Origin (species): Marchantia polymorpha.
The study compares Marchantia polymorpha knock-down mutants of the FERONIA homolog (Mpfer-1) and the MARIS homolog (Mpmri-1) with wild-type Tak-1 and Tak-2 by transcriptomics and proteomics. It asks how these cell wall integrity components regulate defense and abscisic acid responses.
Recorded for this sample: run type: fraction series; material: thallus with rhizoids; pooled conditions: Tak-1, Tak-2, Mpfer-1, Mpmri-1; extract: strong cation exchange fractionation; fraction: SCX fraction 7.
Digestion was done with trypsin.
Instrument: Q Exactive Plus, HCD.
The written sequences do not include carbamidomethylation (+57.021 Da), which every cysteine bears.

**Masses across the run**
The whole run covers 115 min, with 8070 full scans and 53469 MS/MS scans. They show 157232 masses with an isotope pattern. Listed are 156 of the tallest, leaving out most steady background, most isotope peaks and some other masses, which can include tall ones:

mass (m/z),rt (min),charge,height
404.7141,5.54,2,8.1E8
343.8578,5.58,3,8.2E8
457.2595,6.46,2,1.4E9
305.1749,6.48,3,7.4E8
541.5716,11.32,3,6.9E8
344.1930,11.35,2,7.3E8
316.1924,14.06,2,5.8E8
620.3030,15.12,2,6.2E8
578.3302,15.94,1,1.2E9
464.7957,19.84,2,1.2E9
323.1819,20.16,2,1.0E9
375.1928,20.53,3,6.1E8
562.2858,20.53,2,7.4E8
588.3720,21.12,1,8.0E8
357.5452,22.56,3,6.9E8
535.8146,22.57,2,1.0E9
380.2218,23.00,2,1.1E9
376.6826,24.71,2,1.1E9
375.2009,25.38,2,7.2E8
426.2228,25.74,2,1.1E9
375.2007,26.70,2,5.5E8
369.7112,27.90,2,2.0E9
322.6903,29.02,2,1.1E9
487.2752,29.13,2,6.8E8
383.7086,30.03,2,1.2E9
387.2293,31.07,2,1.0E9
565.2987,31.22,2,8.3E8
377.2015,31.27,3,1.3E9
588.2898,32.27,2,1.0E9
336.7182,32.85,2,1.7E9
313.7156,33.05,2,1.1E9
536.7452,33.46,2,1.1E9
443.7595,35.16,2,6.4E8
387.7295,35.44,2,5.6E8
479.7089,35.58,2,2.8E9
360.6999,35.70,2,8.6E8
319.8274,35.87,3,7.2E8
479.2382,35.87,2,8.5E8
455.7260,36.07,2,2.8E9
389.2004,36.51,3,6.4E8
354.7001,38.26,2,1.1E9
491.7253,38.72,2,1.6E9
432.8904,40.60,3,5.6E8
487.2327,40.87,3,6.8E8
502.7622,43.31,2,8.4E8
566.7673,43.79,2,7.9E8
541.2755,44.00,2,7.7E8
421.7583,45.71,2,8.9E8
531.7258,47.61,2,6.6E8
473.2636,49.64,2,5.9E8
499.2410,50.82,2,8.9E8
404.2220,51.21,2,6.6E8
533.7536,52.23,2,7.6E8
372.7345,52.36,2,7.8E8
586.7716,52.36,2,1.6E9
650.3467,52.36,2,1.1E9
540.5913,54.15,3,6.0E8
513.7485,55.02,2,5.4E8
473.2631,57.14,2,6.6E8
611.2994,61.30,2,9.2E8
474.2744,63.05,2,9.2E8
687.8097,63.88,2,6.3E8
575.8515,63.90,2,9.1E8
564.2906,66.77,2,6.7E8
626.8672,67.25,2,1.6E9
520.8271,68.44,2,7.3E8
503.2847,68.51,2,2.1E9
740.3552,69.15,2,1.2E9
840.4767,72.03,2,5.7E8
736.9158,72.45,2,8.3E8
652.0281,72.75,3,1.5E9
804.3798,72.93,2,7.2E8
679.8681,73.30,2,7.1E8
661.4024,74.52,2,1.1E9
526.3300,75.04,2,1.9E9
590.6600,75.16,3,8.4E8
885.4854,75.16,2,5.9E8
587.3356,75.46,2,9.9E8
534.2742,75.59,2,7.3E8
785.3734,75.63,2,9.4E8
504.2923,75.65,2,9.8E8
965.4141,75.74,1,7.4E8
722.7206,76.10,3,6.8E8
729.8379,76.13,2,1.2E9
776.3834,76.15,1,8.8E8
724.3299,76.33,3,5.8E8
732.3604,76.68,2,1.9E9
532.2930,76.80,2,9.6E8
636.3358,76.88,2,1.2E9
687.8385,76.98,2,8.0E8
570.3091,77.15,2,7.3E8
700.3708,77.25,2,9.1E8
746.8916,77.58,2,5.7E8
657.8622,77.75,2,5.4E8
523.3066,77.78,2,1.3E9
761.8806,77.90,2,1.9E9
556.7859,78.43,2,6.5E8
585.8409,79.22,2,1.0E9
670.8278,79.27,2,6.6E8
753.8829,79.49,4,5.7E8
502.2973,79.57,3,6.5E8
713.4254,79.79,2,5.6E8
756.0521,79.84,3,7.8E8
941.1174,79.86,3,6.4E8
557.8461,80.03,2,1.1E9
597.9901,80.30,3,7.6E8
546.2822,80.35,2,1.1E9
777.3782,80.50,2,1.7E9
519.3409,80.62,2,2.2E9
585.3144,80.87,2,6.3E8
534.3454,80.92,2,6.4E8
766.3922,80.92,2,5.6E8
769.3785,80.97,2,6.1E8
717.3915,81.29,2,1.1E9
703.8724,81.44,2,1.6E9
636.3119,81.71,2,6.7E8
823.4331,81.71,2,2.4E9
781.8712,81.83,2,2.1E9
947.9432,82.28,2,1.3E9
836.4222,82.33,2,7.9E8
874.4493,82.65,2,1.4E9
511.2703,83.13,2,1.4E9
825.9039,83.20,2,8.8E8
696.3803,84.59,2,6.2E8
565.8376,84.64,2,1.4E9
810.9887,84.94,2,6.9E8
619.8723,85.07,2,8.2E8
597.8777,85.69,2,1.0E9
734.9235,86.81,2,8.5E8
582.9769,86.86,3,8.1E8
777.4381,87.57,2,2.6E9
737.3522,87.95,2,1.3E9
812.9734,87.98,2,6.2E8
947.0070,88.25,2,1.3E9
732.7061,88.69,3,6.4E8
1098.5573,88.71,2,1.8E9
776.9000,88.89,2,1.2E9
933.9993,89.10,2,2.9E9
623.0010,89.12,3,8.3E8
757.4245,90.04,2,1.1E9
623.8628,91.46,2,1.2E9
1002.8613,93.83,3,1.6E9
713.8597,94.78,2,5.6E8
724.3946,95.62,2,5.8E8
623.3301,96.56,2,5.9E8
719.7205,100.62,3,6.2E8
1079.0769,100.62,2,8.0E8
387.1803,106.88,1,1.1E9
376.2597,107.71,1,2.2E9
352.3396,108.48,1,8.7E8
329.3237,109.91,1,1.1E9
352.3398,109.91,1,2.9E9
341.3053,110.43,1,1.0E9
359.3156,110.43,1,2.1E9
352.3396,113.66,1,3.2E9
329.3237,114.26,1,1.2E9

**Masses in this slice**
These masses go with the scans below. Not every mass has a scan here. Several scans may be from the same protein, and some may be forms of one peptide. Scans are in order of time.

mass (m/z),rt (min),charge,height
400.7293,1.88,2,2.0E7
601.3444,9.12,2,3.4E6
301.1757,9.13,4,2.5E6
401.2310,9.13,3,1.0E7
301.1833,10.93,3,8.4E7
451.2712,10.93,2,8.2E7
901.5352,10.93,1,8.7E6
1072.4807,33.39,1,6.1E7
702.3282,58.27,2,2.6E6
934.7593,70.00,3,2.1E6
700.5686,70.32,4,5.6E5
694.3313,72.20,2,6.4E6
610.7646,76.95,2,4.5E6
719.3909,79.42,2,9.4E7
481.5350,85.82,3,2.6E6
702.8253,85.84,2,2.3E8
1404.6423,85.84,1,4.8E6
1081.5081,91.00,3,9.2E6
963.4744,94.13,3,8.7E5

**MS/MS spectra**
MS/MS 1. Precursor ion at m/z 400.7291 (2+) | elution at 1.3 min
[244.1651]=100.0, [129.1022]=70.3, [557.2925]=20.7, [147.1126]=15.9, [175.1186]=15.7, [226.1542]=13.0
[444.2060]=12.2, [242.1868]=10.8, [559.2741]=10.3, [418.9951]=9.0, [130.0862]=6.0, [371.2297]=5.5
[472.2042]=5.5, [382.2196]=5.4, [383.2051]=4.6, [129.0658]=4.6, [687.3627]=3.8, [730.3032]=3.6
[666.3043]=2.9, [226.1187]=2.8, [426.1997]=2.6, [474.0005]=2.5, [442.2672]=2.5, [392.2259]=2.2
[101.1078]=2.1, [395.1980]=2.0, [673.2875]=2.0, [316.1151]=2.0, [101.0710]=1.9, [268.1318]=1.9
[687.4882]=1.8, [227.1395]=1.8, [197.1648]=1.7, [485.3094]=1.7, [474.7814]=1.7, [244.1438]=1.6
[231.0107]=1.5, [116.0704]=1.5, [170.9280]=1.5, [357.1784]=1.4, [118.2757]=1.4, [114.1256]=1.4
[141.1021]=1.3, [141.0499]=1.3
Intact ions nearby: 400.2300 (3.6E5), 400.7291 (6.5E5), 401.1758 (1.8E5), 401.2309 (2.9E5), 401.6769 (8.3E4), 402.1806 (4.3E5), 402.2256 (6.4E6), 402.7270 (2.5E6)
Sequence: LKEADPK
Certainty: 99%
From: phosphoglycerate mutase (2,3-diphosphoglycerate-independent) (AXG93_2528s1830, A0A176WRA1)
Assigned peaks: Imm-K (101.11) | y1-H2O (129.10) | y1-NH3 (130.09) | y1 (147.11) | y2-H2O (226.15) | y2-NH3 (227.14) | b2 (242.19) | y2 (244.17) | internal EAD (316.12) | b3 (371.23) | b4 (442.27) | internal KEAD (444.21) | b5 (557.29) | y5 (559.27) | y6 (687.36)

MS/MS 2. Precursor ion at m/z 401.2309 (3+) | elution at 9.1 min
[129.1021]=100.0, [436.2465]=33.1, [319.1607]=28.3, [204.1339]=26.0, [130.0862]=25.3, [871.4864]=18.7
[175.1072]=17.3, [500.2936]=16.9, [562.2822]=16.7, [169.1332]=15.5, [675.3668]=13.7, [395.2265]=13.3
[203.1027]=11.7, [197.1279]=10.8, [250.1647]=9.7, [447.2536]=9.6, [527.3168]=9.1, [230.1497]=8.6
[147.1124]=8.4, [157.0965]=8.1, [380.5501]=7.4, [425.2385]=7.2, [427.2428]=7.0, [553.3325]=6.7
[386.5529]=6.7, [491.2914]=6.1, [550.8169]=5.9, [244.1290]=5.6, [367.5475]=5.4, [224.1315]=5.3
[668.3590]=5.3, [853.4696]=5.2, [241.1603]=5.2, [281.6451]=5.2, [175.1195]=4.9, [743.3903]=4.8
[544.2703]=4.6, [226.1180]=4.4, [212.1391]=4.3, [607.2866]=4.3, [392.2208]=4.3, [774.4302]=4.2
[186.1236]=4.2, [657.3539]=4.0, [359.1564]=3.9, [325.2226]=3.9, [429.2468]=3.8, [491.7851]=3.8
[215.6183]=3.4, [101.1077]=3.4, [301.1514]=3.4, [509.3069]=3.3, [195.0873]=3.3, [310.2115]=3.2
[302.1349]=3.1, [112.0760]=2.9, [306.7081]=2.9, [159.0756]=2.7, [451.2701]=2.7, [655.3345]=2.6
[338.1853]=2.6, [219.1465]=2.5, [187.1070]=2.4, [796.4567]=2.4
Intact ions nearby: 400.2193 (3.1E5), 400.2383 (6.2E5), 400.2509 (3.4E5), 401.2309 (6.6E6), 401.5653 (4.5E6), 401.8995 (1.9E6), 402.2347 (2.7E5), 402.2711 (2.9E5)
Sequence: TTKPVLDKN(deam)GK
Certainty: 99%
From: phosphoglycerate mutase (2,3-diphosphoglycerate-independent) (AXG93_2528s1830, A0A176WRA1)
Assigned peaks: Imm-K (101.11) | y1-H2O (129.10) | y1-NH3 (130.09) | y1 (147.11) | b3-H2O(2+) (157.10) | internal PV-CO (169.13) | a2 (175.11) | y2-H2O (186.12) | y2-NH3 (187.11) | internal PV (197.13) | b2 (203.10) | y2 (204.13) | internal TK-H2O (212.14) | y4-NH3(2+) (215.62) | y4(2+) (224.13) | internal TK (230.15) | internal DK (244.13) | y5(2+) (281.65) | y3-H2O (301.15) | y3-NH3 (302.13) | internal PVL (310.21) | y3 (319.16) | internal KPV (325.22) | y6(2+) (338.19) | internal DKN(deam) (359.16) | y10(3+) (367.55) | precursor-H2O(3+) (395.23) | internal PVLD (425.24) | y8-H2O(2+) (427.24) | y4-H2O (429.25) | y8(2+) (436.25) | y4 (447.25) | y9-H2O(2+) (491.29) | y9-NH3(2+) (491.79) | y9(2+) (500.29) | b5-H2O (509.31) | b5 (527.32) | y5-H2O (544.27) | y10(2+) (550.82) | internal PVLDK (553.33) | y5 (562.28) | y6-H2O (657.35) | internal PVLDKN(deam) (668.36) | y6 (675.37) | y7 (774.43) | y8-H2O (853.47) | y8 (871.49)

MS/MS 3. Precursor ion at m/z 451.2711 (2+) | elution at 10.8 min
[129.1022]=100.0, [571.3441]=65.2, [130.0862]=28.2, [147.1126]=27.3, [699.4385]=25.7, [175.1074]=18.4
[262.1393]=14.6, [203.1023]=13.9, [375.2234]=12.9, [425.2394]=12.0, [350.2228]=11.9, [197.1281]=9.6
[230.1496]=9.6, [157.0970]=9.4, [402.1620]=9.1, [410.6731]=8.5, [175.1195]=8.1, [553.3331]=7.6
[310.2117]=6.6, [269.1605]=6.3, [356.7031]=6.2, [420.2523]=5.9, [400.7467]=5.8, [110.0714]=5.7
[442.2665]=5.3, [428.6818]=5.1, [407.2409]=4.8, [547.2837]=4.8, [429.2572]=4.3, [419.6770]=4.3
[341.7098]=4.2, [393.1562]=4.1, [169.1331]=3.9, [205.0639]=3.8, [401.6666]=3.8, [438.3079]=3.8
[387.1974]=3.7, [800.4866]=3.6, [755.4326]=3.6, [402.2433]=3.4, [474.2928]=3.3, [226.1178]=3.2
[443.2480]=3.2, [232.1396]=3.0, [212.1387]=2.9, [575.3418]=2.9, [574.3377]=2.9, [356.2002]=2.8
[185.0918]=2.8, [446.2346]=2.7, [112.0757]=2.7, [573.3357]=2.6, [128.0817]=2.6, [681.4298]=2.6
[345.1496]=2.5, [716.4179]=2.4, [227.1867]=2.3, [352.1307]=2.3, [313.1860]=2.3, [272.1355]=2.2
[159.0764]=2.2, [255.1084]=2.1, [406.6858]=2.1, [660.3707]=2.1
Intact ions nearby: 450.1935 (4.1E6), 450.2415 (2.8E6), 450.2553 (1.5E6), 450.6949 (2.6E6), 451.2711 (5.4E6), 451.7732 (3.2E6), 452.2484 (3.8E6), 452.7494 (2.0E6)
Compared with scan 2, the neutral mass is about 300.14 Da lighter. The peaks in common include scan 2's b2 and y1. Moved by the same mass, divided by the ion's charge: that scan's y5 to 262.14 (y2 here), y6 to 375.22 (y3 here), y7 to 474.29 (y4 here), y8 to 571.34 (y5 here), y9(2+) to 350.22 (y6(2+) here).
Sequence: TTKPVLDK
Certainty: 99%
From: phosphoglycerate mutase (2,3-diphosphoglycerate-independent) (AXG93_2528s1830, A0A176WRA1)
Assigned peaks: y1-H2O (129.10) | y1-NH3 (130.09) | y1 (147.11) | internal PV-CO (169.13) | a2 (175.11) | b2-H2O (185.09) | internal PV (197.13) | b2 (203.10) | internal TK-H2O (212.14) | internal TK (230.15) | y2 (262.14) | internal PVL (310.21) | b3-H2O (313.19) | y6-NH3(2+) (341.71) | y6(2+) (350.22) | y3 (375.22) | y7(2+) (400.75) | internal PVLD (425.24) | internal KPVL (438.31) | precursor-H2O(2+) (442.27) | y4 (474.29) | y5-H2O (553.33) | y5 (571.34) | y6-H2O (681.43) | y6 (699.44) | b7 (755.43) | y7 (800.49)

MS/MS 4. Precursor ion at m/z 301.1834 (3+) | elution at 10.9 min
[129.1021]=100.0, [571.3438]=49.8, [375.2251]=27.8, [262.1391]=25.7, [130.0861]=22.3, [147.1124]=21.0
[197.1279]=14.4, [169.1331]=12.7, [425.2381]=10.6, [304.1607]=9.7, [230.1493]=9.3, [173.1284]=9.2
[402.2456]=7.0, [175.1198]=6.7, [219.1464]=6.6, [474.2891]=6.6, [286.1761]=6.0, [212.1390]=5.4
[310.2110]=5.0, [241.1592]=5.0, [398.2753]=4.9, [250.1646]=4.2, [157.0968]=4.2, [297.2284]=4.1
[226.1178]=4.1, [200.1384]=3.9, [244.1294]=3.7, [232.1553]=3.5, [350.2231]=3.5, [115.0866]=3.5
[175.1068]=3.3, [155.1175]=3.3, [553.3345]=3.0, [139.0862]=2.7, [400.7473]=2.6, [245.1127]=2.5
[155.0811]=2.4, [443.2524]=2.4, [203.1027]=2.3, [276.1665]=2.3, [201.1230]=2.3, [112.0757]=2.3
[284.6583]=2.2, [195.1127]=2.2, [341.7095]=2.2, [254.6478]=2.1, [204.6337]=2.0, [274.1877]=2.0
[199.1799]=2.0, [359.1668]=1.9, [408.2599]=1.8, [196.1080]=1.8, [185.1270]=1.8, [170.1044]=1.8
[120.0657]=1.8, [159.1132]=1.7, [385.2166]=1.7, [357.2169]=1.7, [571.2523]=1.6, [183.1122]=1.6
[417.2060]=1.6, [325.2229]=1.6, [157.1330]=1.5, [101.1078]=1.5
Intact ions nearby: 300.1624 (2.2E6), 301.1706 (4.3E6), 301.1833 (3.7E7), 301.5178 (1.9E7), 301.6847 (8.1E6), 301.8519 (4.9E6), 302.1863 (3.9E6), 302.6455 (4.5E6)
The same neutral mass as scan 3, in a different charge state and at about the same time. Shared peaks include scan 3's b2, y1, y2, y3, y4, y5, y6(2+) and y7(2+).
Sequence: TTKPVLDK
Certainty: 99%
From: phosphoglycerate mutase (2,3-diphosphoglycerate-independent) (AXG93_2528s1830, A0A176WRA1)
Assigned peaks: Imm-K (101.11) | y1-H2O (129.10) | y1-NH3 (130.09) | y1 (147.11) | b3-H2O(2+) (157.10) | a2 (175.11) | b2 (203.10) | y2-H2O (244.13) | y2-NH3 (245.11) | y2 (262.14) | y5(2+) (286.18) | internal PVL (310.21) | internal KPV (325.22) | y6-NH3(2+) (341.71) | y6(2+) (350.22) | y3-H2O (357.22) | y3 (375.23) | y7(2+) (400.75) | internal PVLD (425.24) | y4 (474.29) | y5-H2O (553.33) | y5 (571.34)

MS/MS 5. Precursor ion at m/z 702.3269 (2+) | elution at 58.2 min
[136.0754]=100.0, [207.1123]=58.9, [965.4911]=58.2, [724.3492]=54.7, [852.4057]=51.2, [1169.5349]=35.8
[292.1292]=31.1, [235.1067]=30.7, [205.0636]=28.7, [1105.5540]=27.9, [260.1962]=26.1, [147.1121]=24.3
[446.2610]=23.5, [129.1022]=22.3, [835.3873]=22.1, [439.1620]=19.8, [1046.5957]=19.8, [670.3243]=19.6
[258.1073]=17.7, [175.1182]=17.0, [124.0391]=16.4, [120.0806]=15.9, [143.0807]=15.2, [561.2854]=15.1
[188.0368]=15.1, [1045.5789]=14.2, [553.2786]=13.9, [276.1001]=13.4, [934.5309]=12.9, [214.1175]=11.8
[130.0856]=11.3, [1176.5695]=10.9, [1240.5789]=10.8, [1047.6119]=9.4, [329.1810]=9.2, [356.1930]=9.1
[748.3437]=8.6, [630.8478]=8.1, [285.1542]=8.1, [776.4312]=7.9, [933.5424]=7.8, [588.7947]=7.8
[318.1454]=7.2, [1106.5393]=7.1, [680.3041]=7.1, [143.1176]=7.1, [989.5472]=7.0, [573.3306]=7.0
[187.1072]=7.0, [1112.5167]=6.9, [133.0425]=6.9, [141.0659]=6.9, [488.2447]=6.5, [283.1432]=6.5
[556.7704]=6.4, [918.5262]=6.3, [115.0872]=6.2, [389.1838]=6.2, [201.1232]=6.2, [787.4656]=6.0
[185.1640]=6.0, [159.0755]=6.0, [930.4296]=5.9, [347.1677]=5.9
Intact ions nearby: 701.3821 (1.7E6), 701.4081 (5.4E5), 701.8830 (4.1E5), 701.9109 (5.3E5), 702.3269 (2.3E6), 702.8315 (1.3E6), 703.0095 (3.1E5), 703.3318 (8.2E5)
Sequence: YAGM(ox)LQYDGELK
Certainty: 99%
From: phosphoglycerate mutase (2,3-diphosphoglycerate-independent) (AXG93_2528s1830, A0A176WRA1)
Assigned peaks: y1-H2O (129.10) | y1-NH3 (130.09) | Imm-Y (136.08) | y1 (147.11) | internal GM(ox) (205.06) | a2 (207.11) | b2 (235.11) | y2 (260.20) | internal AGM(ox) (276.10) | b3 (292.13) | internal GM(ox)L (318.15) | internal M(ox)LQ (389.18) | b4 (439.16) | y4 (446.26) | b5-CH4SO (488.24) | y9(2+) (556.77) | y5 (561.29) | precursor-CH4SO(2+) (670.32) | b6 (680.30) | y6 (724.35) | y7-NH3 (835.39) | y7 (852.41) | y8 (965.49) | y10-CH4SO (1105.55) | y9 (1112.52) | y10 (1169.53) | y11 (1240.58)
Likely also present: AAAAAIFSKPEVVK (2+), giving b2 (143.08) | b3 (214.12) | b4 (285.15) | b5 (356.19) | y8 (933.54)

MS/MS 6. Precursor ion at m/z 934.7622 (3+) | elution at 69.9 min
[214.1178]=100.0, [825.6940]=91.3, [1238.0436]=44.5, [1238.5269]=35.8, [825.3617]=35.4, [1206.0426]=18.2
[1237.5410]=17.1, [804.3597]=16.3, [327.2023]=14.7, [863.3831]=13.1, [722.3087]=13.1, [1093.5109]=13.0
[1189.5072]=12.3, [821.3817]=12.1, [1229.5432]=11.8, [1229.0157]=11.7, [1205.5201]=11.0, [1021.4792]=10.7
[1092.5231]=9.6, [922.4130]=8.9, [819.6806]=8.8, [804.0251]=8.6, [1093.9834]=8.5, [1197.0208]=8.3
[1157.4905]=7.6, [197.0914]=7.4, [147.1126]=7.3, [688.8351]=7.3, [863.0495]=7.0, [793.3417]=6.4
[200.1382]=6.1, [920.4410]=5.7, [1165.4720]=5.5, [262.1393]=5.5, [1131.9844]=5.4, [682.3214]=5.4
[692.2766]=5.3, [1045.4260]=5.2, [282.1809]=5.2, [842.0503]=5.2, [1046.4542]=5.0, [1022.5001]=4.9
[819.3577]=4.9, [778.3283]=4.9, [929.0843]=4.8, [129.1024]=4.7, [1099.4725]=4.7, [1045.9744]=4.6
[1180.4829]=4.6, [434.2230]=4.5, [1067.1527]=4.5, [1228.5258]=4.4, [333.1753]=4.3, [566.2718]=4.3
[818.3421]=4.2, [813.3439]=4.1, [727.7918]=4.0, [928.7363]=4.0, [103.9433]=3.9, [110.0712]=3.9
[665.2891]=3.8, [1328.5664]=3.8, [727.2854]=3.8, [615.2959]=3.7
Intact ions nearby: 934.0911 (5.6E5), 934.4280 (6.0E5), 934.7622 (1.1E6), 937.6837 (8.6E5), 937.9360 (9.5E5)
Sequence: VNLPN(deam)GDM(ox)VGHTGDFHATVVGCATADK at M+2
Certainty: 90%
From: phosphoglycerate mutase (2,3-diphosphoglycerate-independent) (AXG93_2528s1830, A0A176WRA1)
Assigned peaks: Imm-H (110.07) | y1-H2O (129.10) | y1 (147.11) | b2-NH3 (197.09) | b2 (214.12) | y2 (262.14) | b3 (327.20) | y3 (333.18) | y4 (434.22) | y12(2+) (615.30) | y6 (665.29) | y13(2+) (688.84) | y7 (722.31) | y8-NH3 (804.36) | y8 (821.38) | y24(3+) (825.36) | y24(3+)+i (825.69) | y25(3+) (863.05) | y25(3+)+i (863.38) | y9 (920.44) | y18(2+) (922.41) | y10 (1021.48) | y11 (1092.52) | y21-H2O(2+) (1093.98) | y23-NH3(2+) (1180.48) | y24-H2O(2+) (1228.53) | y24-NH3(2+) (1229.02) | y24(2+) (1237.54) | y24(2+)+i (1238.04)

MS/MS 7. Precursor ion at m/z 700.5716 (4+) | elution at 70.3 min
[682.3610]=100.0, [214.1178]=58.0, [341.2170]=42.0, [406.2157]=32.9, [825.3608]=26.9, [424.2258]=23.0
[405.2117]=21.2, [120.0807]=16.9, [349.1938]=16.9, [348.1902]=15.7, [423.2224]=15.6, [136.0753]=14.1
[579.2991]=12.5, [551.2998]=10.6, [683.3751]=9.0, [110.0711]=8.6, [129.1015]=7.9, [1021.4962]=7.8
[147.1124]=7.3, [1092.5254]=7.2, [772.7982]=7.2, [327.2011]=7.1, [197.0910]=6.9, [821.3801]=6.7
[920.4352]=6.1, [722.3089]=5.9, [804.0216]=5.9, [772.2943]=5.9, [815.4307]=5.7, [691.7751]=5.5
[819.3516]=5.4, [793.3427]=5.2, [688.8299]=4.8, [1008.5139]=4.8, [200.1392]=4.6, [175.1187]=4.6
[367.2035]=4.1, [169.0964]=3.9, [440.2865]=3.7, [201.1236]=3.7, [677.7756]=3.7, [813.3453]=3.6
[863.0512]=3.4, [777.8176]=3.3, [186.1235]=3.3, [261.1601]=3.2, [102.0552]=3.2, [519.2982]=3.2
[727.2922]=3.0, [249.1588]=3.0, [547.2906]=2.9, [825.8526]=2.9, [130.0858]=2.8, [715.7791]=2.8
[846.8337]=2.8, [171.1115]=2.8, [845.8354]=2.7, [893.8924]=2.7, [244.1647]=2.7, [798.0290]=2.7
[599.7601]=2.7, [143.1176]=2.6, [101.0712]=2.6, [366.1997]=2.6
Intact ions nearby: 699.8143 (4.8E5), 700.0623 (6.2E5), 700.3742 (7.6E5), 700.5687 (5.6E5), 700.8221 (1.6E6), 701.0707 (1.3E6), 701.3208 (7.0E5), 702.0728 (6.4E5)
Sequence: VNLPNGDM(ox)VGHTGDFHATVVGCATADK
Certainty: 90%
From: phosphoglycerate mutase (2,3-diphosphoglycerate-independent) (AXG93_2528s1830, A0A176WRA1)
Assigned peaks: Imm-H (110.07) | Imm-F (120.08) | y1-H2O (129.10) | y1-NH3 (130.09) | y1 (147.11) | a2 (186.12) | b2-NH3 (197.09) | b2 (214.12) | b3 (327.20) | y13(2+) (688.83) | y7 (722.31) | y8 (821.38) | y9 (920.44) | y10 (1021.50) | y11 (1092.53)

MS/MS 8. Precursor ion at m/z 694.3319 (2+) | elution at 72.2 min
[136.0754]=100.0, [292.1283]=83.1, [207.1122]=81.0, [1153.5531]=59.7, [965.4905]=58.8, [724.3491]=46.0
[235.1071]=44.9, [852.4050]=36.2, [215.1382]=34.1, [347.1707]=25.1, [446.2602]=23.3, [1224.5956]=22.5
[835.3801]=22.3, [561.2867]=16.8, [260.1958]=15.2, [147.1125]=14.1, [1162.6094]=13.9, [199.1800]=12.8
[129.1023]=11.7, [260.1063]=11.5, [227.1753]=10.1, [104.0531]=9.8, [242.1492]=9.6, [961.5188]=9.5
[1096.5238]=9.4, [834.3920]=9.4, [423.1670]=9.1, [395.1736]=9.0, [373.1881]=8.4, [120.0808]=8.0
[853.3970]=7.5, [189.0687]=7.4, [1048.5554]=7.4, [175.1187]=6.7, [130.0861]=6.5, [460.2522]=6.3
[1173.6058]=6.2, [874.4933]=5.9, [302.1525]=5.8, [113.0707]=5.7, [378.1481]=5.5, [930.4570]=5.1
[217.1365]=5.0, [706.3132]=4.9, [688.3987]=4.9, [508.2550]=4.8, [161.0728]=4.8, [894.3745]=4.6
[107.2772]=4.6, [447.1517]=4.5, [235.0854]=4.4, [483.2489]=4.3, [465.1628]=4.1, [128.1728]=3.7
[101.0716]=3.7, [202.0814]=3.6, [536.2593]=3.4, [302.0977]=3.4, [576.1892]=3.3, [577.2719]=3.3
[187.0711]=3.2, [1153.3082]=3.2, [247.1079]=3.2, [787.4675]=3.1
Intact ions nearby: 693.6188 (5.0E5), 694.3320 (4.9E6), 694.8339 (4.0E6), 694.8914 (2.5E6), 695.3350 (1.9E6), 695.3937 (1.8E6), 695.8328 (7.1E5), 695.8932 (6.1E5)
Compared with scan 5, the neutral mass is about 15.99 Da lighter. Recurring here: that scan's b3, y1, y2, y4, y5, y6, y7 and y8. Shifted by that mass: that scan's b4 to 423.17, y9 to 1096.52, y10 to 1153.55, y11 to 1224.60.
Sequence: YAGMLQYDGELK
Certainty: 99%
From: phosphoglycerate mutase (2,3-diphosphoglycerate-independent) (AXG93_2528s1830, A0A176WRA1)
Assigned peaks: Imm-Q (101.07) | Imm-M (104.05) | y1-H2O (129.10) | y1-NH3 (130.09) | Imm-Y (136.08) | y1 (147.11) | internal GM-CO (161.07) | internal GE (187.07) | internal GM (189.07) | a2 (207.11) | b2 (235.11) | internal LQ (242.15) | internal AGM (260.11) | y2 (260.20) | b3 (292.13) | internal DGE (302.10) | internal GML (302.15) | internal MLQ (373.19) | a4 (395.17) | b4 (423.17) | y4 (446.26) | internal YDGE (465.16) | y8(2+) (483.25) | y5 (561.29) | y6 (724.35) | y7-H2O (834.39) | y7-NH3 (835.38) | y7 (852.41) | y8 (965.49) | y9 (1096.52) | y10 (1153.55) | y11 (1224.60)
Likely also present: ILNSSSVTELAVR (2+), giving y1 (175.12) | b2 (227.18) | y6 (688.40) | y7 (787.47) | y8 (874.49) | y10 (1048.56) | y11 (1162.61)

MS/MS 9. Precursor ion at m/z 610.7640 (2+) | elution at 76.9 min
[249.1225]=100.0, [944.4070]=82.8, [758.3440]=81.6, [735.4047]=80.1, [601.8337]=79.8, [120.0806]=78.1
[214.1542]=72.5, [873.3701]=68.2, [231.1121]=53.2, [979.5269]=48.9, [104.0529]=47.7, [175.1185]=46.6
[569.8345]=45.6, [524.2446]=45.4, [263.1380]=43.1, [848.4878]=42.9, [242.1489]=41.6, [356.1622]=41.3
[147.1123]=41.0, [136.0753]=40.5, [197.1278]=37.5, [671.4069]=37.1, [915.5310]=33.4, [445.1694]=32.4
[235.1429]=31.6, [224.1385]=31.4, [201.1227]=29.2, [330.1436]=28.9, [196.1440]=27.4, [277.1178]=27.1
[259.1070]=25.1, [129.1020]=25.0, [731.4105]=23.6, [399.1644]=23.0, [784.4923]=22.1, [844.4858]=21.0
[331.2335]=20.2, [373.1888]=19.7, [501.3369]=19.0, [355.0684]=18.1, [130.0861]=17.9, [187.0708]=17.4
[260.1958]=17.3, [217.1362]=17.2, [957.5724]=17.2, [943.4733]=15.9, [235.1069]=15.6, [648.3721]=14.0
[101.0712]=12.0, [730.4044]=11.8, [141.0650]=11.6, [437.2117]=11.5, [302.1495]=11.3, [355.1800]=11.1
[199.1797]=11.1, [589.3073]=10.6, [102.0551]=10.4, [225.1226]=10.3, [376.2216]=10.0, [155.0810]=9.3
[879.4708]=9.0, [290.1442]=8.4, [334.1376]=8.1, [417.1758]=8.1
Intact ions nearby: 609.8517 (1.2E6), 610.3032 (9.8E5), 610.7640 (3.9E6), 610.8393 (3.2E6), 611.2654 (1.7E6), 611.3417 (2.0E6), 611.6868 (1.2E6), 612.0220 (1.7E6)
Sequence: EFADFSSFDR
Certainty: 99%
From: phosphoglycerate mutase (2,3-diphosphoglycerate-independent) (AXG93_2528s1830, A0A176WRA1)
Assigned peaks: a1 (102.06) | Imm-F (120.08) | y1 (175.12) | a2 (249.12) | b2-H2O (259.11) | b2 (277.12) | y2 (290.14) | b3-H2O (330.14) | internal FAD (334.14) | y3 (437.21) | b4-H2O (445.17) | y4 (524.24) | y6 (758.34) | y7 (873.37) | y8 (944.41)

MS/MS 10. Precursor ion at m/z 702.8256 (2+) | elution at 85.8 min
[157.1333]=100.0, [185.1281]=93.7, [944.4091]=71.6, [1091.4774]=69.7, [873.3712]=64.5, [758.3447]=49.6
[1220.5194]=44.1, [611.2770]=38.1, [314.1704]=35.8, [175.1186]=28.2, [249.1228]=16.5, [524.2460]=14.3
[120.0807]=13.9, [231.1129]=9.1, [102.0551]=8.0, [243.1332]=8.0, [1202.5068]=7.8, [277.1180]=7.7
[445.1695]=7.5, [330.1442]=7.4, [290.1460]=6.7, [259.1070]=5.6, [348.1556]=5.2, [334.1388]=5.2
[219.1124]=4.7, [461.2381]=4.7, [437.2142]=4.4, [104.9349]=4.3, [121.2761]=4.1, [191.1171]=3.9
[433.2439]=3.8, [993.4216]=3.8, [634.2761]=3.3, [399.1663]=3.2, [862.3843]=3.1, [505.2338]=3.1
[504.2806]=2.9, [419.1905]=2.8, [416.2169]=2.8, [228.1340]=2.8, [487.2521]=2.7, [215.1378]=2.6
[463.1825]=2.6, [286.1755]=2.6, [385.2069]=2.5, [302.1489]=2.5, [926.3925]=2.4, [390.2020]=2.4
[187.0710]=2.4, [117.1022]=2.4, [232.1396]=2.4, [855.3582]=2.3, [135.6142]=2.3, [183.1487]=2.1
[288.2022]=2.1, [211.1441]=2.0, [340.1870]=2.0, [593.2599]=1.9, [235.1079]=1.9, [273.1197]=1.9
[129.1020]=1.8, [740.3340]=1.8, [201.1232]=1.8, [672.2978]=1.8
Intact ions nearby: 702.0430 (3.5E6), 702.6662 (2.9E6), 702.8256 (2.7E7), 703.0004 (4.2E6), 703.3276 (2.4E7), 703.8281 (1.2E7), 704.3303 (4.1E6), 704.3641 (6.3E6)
Against scan 9, this peptide measures about 184.12 Da heavier. The peaks in common include scan 9's y1, y2, y3, y4, y6, y7 and y8. Moved by the same mass: that scan's b2 to 461.24 (b4 here).
Sequence: ALEFADFSSFDR
Certainty: 99%
From: phosphoglycerate mutase (2,3-diphosphoglycerate-independent) (AXG93_2528s1830, A0A176WRA1)
Assigned peaks: Imm-E (102.06) | Imm-F (120.08) | a2 (157.13) | y1 (175.12) | b2 (185.13) | internal AD (187.07) | internal FA-CO (191.12) | internal LE-CO (215.14) | internal FA (219.11) | internal FS (235.11) | internal LE (243.13) | internal EF-CO (249.12) | internal EF-H2O (259.11) | y2-NH3 (273.12) | internal EF (277.12) | a3 (286.18) | y2 (290.15) | b3 (314.17) | internal EFA-H2O (330.14) | internal FAD (334.14) | internal EFA (348.16) | internal LEF (390.20) | a4 (433.24) | y3 (437.21) | b4 (461.24) | internal EFAD (463.18) | y4 (524.25) | y5 (611.28) | y6-H2O (740.33) | y6 (758.34) | y7-H2O (855.36) | y7 (873.37) | y8-H2O (926.39) | y8 (944.41) | y9 (1091.48) | y10-H2O (1202.51) | y10 (1220.52)

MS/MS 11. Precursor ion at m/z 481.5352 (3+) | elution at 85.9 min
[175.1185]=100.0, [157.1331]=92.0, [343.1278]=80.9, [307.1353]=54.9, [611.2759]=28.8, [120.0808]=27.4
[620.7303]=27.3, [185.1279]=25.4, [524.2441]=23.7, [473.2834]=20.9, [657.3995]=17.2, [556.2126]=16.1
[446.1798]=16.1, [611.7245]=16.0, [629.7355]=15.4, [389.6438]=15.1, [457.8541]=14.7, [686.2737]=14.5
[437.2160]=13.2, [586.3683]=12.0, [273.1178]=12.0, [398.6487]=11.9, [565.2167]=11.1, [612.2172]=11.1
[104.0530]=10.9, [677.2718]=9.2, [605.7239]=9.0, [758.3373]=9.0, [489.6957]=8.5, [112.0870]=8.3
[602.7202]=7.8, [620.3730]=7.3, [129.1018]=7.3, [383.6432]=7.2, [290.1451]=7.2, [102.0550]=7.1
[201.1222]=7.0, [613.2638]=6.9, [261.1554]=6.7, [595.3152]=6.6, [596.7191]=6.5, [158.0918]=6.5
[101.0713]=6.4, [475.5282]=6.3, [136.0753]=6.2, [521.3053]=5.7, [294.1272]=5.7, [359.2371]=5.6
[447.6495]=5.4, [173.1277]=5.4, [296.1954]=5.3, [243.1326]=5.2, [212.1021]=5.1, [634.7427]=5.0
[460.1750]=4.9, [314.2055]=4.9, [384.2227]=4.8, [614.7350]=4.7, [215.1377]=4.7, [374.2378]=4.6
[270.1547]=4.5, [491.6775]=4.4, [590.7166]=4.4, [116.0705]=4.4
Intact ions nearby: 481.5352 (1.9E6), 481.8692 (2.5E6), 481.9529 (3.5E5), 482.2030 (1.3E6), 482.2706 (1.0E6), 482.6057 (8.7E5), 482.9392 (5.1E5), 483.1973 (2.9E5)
Relative to scan 10, this peptide measures about 37.95 Da heavier. The peaks in common include scan 10's b2, y1, y2, y3, y4, y5 and y6.
Sequence: ALEFADFSSFDR with a calcium ion in place of two protons (+37.947 Da); the site is not settled
Certainty: 90%
From: phosphoglycerate mutase (2,3-diphosphoglycerate-independent) (AXG93_2528s1830, A0A176WRA1)
Assigned peaks: Imm-E (102.06) | Imm-R-NH3 (112.09) | Imm-F (120.08) | a2 (157.13) | y1-NH3 (158.09) | y1 (175.12) | b2 (185.13) | internal LE-CO (215.14) | internal LE (243.13) | y2-NH3 (273.12) | y2 (290.15) | y3 (437.22) | y7-NH3(2+) (447.65) | y11(3+) (457.85) | precursor-H2O(3+) (475.53) | y8(2+) (491.68) | y4 (524.24) | y9-H2O(2+) (556.21) | y9(2+) (565.22) | y5 (611.28) | y10-H2O(2+) (620.73) | y10(2+) (629.74) | y11-H2O(2+) (677.27) | y11(2+) (686.27) | y6 (758.34)

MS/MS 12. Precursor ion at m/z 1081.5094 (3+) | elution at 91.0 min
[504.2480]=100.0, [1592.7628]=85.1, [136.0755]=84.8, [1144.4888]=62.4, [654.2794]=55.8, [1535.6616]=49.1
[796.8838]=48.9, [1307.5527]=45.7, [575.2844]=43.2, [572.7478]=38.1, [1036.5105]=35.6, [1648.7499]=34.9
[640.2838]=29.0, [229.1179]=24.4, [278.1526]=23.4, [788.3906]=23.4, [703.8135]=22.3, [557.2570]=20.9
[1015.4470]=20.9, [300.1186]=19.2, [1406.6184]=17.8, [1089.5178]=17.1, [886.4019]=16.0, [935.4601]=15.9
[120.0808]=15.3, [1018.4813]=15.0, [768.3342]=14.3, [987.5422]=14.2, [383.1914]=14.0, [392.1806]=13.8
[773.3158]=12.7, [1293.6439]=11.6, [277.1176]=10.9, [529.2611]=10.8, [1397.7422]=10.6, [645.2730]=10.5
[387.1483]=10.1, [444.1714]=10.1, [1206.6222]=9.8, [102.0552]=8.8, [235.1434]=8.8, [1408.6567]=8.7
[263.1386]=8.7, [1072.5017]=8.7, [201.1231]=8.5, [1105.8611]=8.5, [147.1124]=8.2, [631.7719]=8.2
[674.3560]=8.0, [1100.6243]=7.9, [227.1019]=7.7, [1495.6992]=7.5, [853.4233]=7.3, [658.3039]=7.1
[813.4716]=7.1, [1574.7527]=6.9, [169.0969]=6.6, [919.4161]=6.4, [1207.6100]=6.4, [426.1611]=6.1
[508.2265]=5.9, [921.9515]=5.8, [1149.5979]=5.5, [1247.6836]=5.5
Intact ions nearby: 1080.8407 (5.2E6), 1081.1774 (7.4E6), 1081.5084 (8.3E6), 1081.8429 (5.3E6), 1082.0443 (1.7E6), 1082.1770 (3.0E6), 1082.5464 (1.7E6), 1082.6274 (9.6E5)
Sequence: SGQFSHELEEYVEIPSDSGITFNVAPEMK at M+2
Certainty: 99%
From: phosphoglycerate mutase (2,3-diphosphoglycerate-independent) (AXG93_2528s1830, A0A176WRA1)
Assigned peaks: Imm-E (102.06) | Imm-F (120.08) | Imm-Y (136.08) | y1 (147.11) | internal AP (169.10) | internal VE-CO (201.12) | internal PE (227.10) | internal VE (229.12) | internal YV-CO (235.14) | internal YV (263.14) | y2 (278.15) | internal PSD (300.12) | internal PSDS (387.15) | internal EYV (392.18) | internal PSDSG (444.17) | y4 (504.25) | b9(2+) (508.23) | internal PSDSGI (557.26) | b10(2+) (572.75) | y5 (575.28) | b11-H2O(2+) (645.27) | b11(2+) (654.28) | y6 (674.36) | b12(2+) (703.81) | b13(2+) (768.33) | b7 (773.32) | y7 (788.39) | y15(2+) (796.88) | y16(2+) (853.42) | b8 (886.40) | y8 (935.46) | b9 (1015.45) | y9 (1036.51) | b10 (1144.49) | y10 (1149.60) | y11 (1206.62) | y12 (1293.64) | b11 (1307.55) | b12 (1406.62) | y14 (1495.70) | b13 (1535.66) | y15-H2O (1574.75) | y15 (1592.76) | b14 (1648.75)

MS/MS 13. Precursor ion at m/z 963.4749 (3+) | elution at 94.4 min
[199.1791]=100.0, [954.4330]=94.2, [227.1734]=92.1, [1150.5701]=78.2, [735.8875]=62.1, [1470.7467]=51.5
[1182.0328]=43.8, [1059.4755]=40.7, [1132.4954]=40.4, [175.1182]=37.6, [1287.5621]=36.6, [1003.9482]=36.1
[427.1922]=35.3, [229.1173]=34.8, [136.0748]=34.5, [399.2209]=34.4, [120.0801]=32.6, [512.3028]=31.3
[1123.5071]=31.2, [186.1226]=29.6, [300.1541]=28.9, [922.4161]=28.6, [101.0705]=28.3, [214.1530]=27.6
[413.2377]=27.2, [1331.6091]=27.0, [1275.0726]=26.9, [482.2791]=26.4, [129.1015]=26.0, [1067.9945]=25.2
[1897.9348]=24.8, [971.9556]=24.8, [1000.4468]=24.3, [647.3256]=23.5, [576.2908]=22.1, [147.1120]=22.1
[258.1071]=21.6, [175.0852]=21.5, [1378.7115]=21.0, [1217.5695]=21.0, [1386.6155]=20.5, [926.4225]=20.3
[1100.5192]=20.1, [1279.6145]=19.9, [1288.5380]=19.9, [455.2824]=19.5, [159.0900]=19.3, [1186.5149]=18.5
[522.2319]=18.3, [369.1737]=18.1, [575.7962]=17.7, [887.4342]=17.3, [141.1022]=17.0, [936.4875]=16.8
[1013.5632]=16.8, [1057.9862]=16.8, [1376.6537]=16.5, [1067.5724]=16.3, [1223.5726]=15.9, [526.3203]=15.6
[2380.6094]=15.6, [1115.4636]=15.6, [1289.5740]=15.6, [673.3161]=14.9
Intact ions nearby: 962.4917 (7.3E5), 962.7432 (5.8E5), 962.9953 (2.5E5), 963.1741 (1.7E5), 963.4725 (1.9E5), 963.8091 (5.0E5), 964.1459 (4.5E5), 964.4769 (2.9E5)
Sequence: IILDAVEQVGGM(ox)FLVTADHGNAEDMVK
Certainty: 90%
From: phosphoglycerate mutase (2,3-diphosphoglycerate-independent) (AXG93_2528s1830, A0A176WRA1)
Assigned peaks: Imm-Q (101.07) | Imm-F (120.08) | y1-H2O (129.10) | y1 (147.11) | a2 (199.18) | b2 (227.17) | internal LDA (300.15) | internal LDAV (399.22) | internal ILDA (413.24) | b4 (455.28) | b5 (526.32) | y18(2+) (954.43) | y9 (1000.45) | y19(2+) (1003.95) | y20-NH3(2+) (1059.48) | y20(2+) (1067.99) | y21-CH4SO(2+) (1100.52) | y10 (1115.46) | y21-H2O(2+) (1123.51) | y21(2+) (1132.50) | y22(2+) (1182.03) | y11 (1186.51) | y23(2+) (1217.57) | y24(2+) (1275.07) | y12 (1287.56) | y25(2+) (1331.61) | y13 (1386.62)

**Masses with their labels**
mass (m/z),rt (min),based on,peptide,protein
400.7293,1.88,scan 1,LKEADPK,"phosphoglycerate mutase (2,3-diphosphoglycerate-independent) (A0A176WRA1)"
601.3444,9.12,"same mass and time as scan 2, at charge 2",TTKPVLDKN(deam)GK,"phosphoglycerate mutase (2,3-diphosphoglycerate-independent) (A0A176WRA1)"
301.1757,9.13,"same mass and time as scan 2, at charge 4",TTKPVLDKN(deam)GK,"phosphoglycerate mutase (2,3-diphosphoglycerate-independent) (A0A176WRA1)"
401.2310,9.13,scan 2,TTKPVLDKN(deam)GK,"phosphoglycerate mutase (2,3-diphosphoglycerate-independent) (A0A176WRA1)"
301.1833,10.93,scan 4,TTKPVLDK,"phosphoglycerate mutase (2,3-diphosphoglycerate-independent) (A0A176WRA1)"
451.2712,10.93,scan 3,TTKPVLDK,"phosphoglycerate mutase (2,3-diphosphoglycerate-independent) (A0A176WRA1)"
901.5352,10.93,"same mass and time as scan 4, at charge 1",TTKPVLDK,"phosphoglycerate mutase (2,3-diphosphoglycerate-independent) (A0A176WRA1)"
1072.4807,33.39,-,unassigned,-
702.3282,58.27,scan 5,YAGM(ox)LQYDGELK,"phosphoglycerate mutase (2,3-diphosphoglycerate-independent) (A0A176WRA1)"
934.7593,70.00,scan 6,VNLPN(deam)GDM(ox)VGHTGDFHATVVGCATADK at M+2,"phosphoglycerate mutase (2,3-diphosphoglycerate-independent) (A0A176WRA1)"
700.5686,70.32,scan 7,VNLPNGDM(ox)VGHTGDFHATVVGCATADK,"phosphoglycerate mutase (2,3-diphosphoglycerate-independent) (A0A176WRA1)"
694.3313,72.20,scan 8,YAGMLQYDGELK,"phosphoglycerate mutase (2,3-diphosphoglycerate-independent) (A0A176WRA1)"
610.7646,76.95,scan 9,EFADFSSFDR,"phosphoglycerate mutase (2,3-diphosphoglycerate-independent) (A0A176WRA1)"
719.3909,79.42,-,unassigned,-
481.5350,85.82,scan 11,ALEFADFSSFDR with a calcium ion in place of two protons (+37.947 Da); the site is not settled,"phosphoglycerate mutase (2,3-diphosphoglycerate-independent) (A0A176WRA1)"
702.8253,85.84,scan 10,ALEFADFSSFDR,"phosphoglycerate mutase (2,3-diphosphoglycerate-independent) (A0A176WRA1)"
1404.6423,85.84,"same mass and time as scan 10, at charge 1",ALEFADFSSFDR,"phosphoglycerate mutase (2,3-diphosphoglycerate-independent) (A0A176WRA1)"
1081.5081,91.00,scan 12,SGQFSHELEEYVEIPSDSGITFNVAPEMK at M+2,"phosphoglycerate mutase (2,3-diphosphoglycerate-independent) (A0A176WRA1)"
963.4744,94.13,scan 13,IILDAVEQVGGM(ox)FLVTADHGNAEDMVK,"phosphoglycerate mutase (2,3-diphosphoglycerate-independent) (A0A176WRA1)"

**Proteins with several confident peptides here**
- Scans 1, 2, 3, 4, 5, 6, 7, 8, 9, 10, 11, 12 and 13: 9 peptides of phosphoglycerate mutase (2,3-diphosphoglycerate-independent) (AXG93_2528s1830, A0A176WRA1). These scans cover residues 243-249, 293-304, 312-323, 371-399, 421-447, 451-477 and 482-492 of its 567 residues.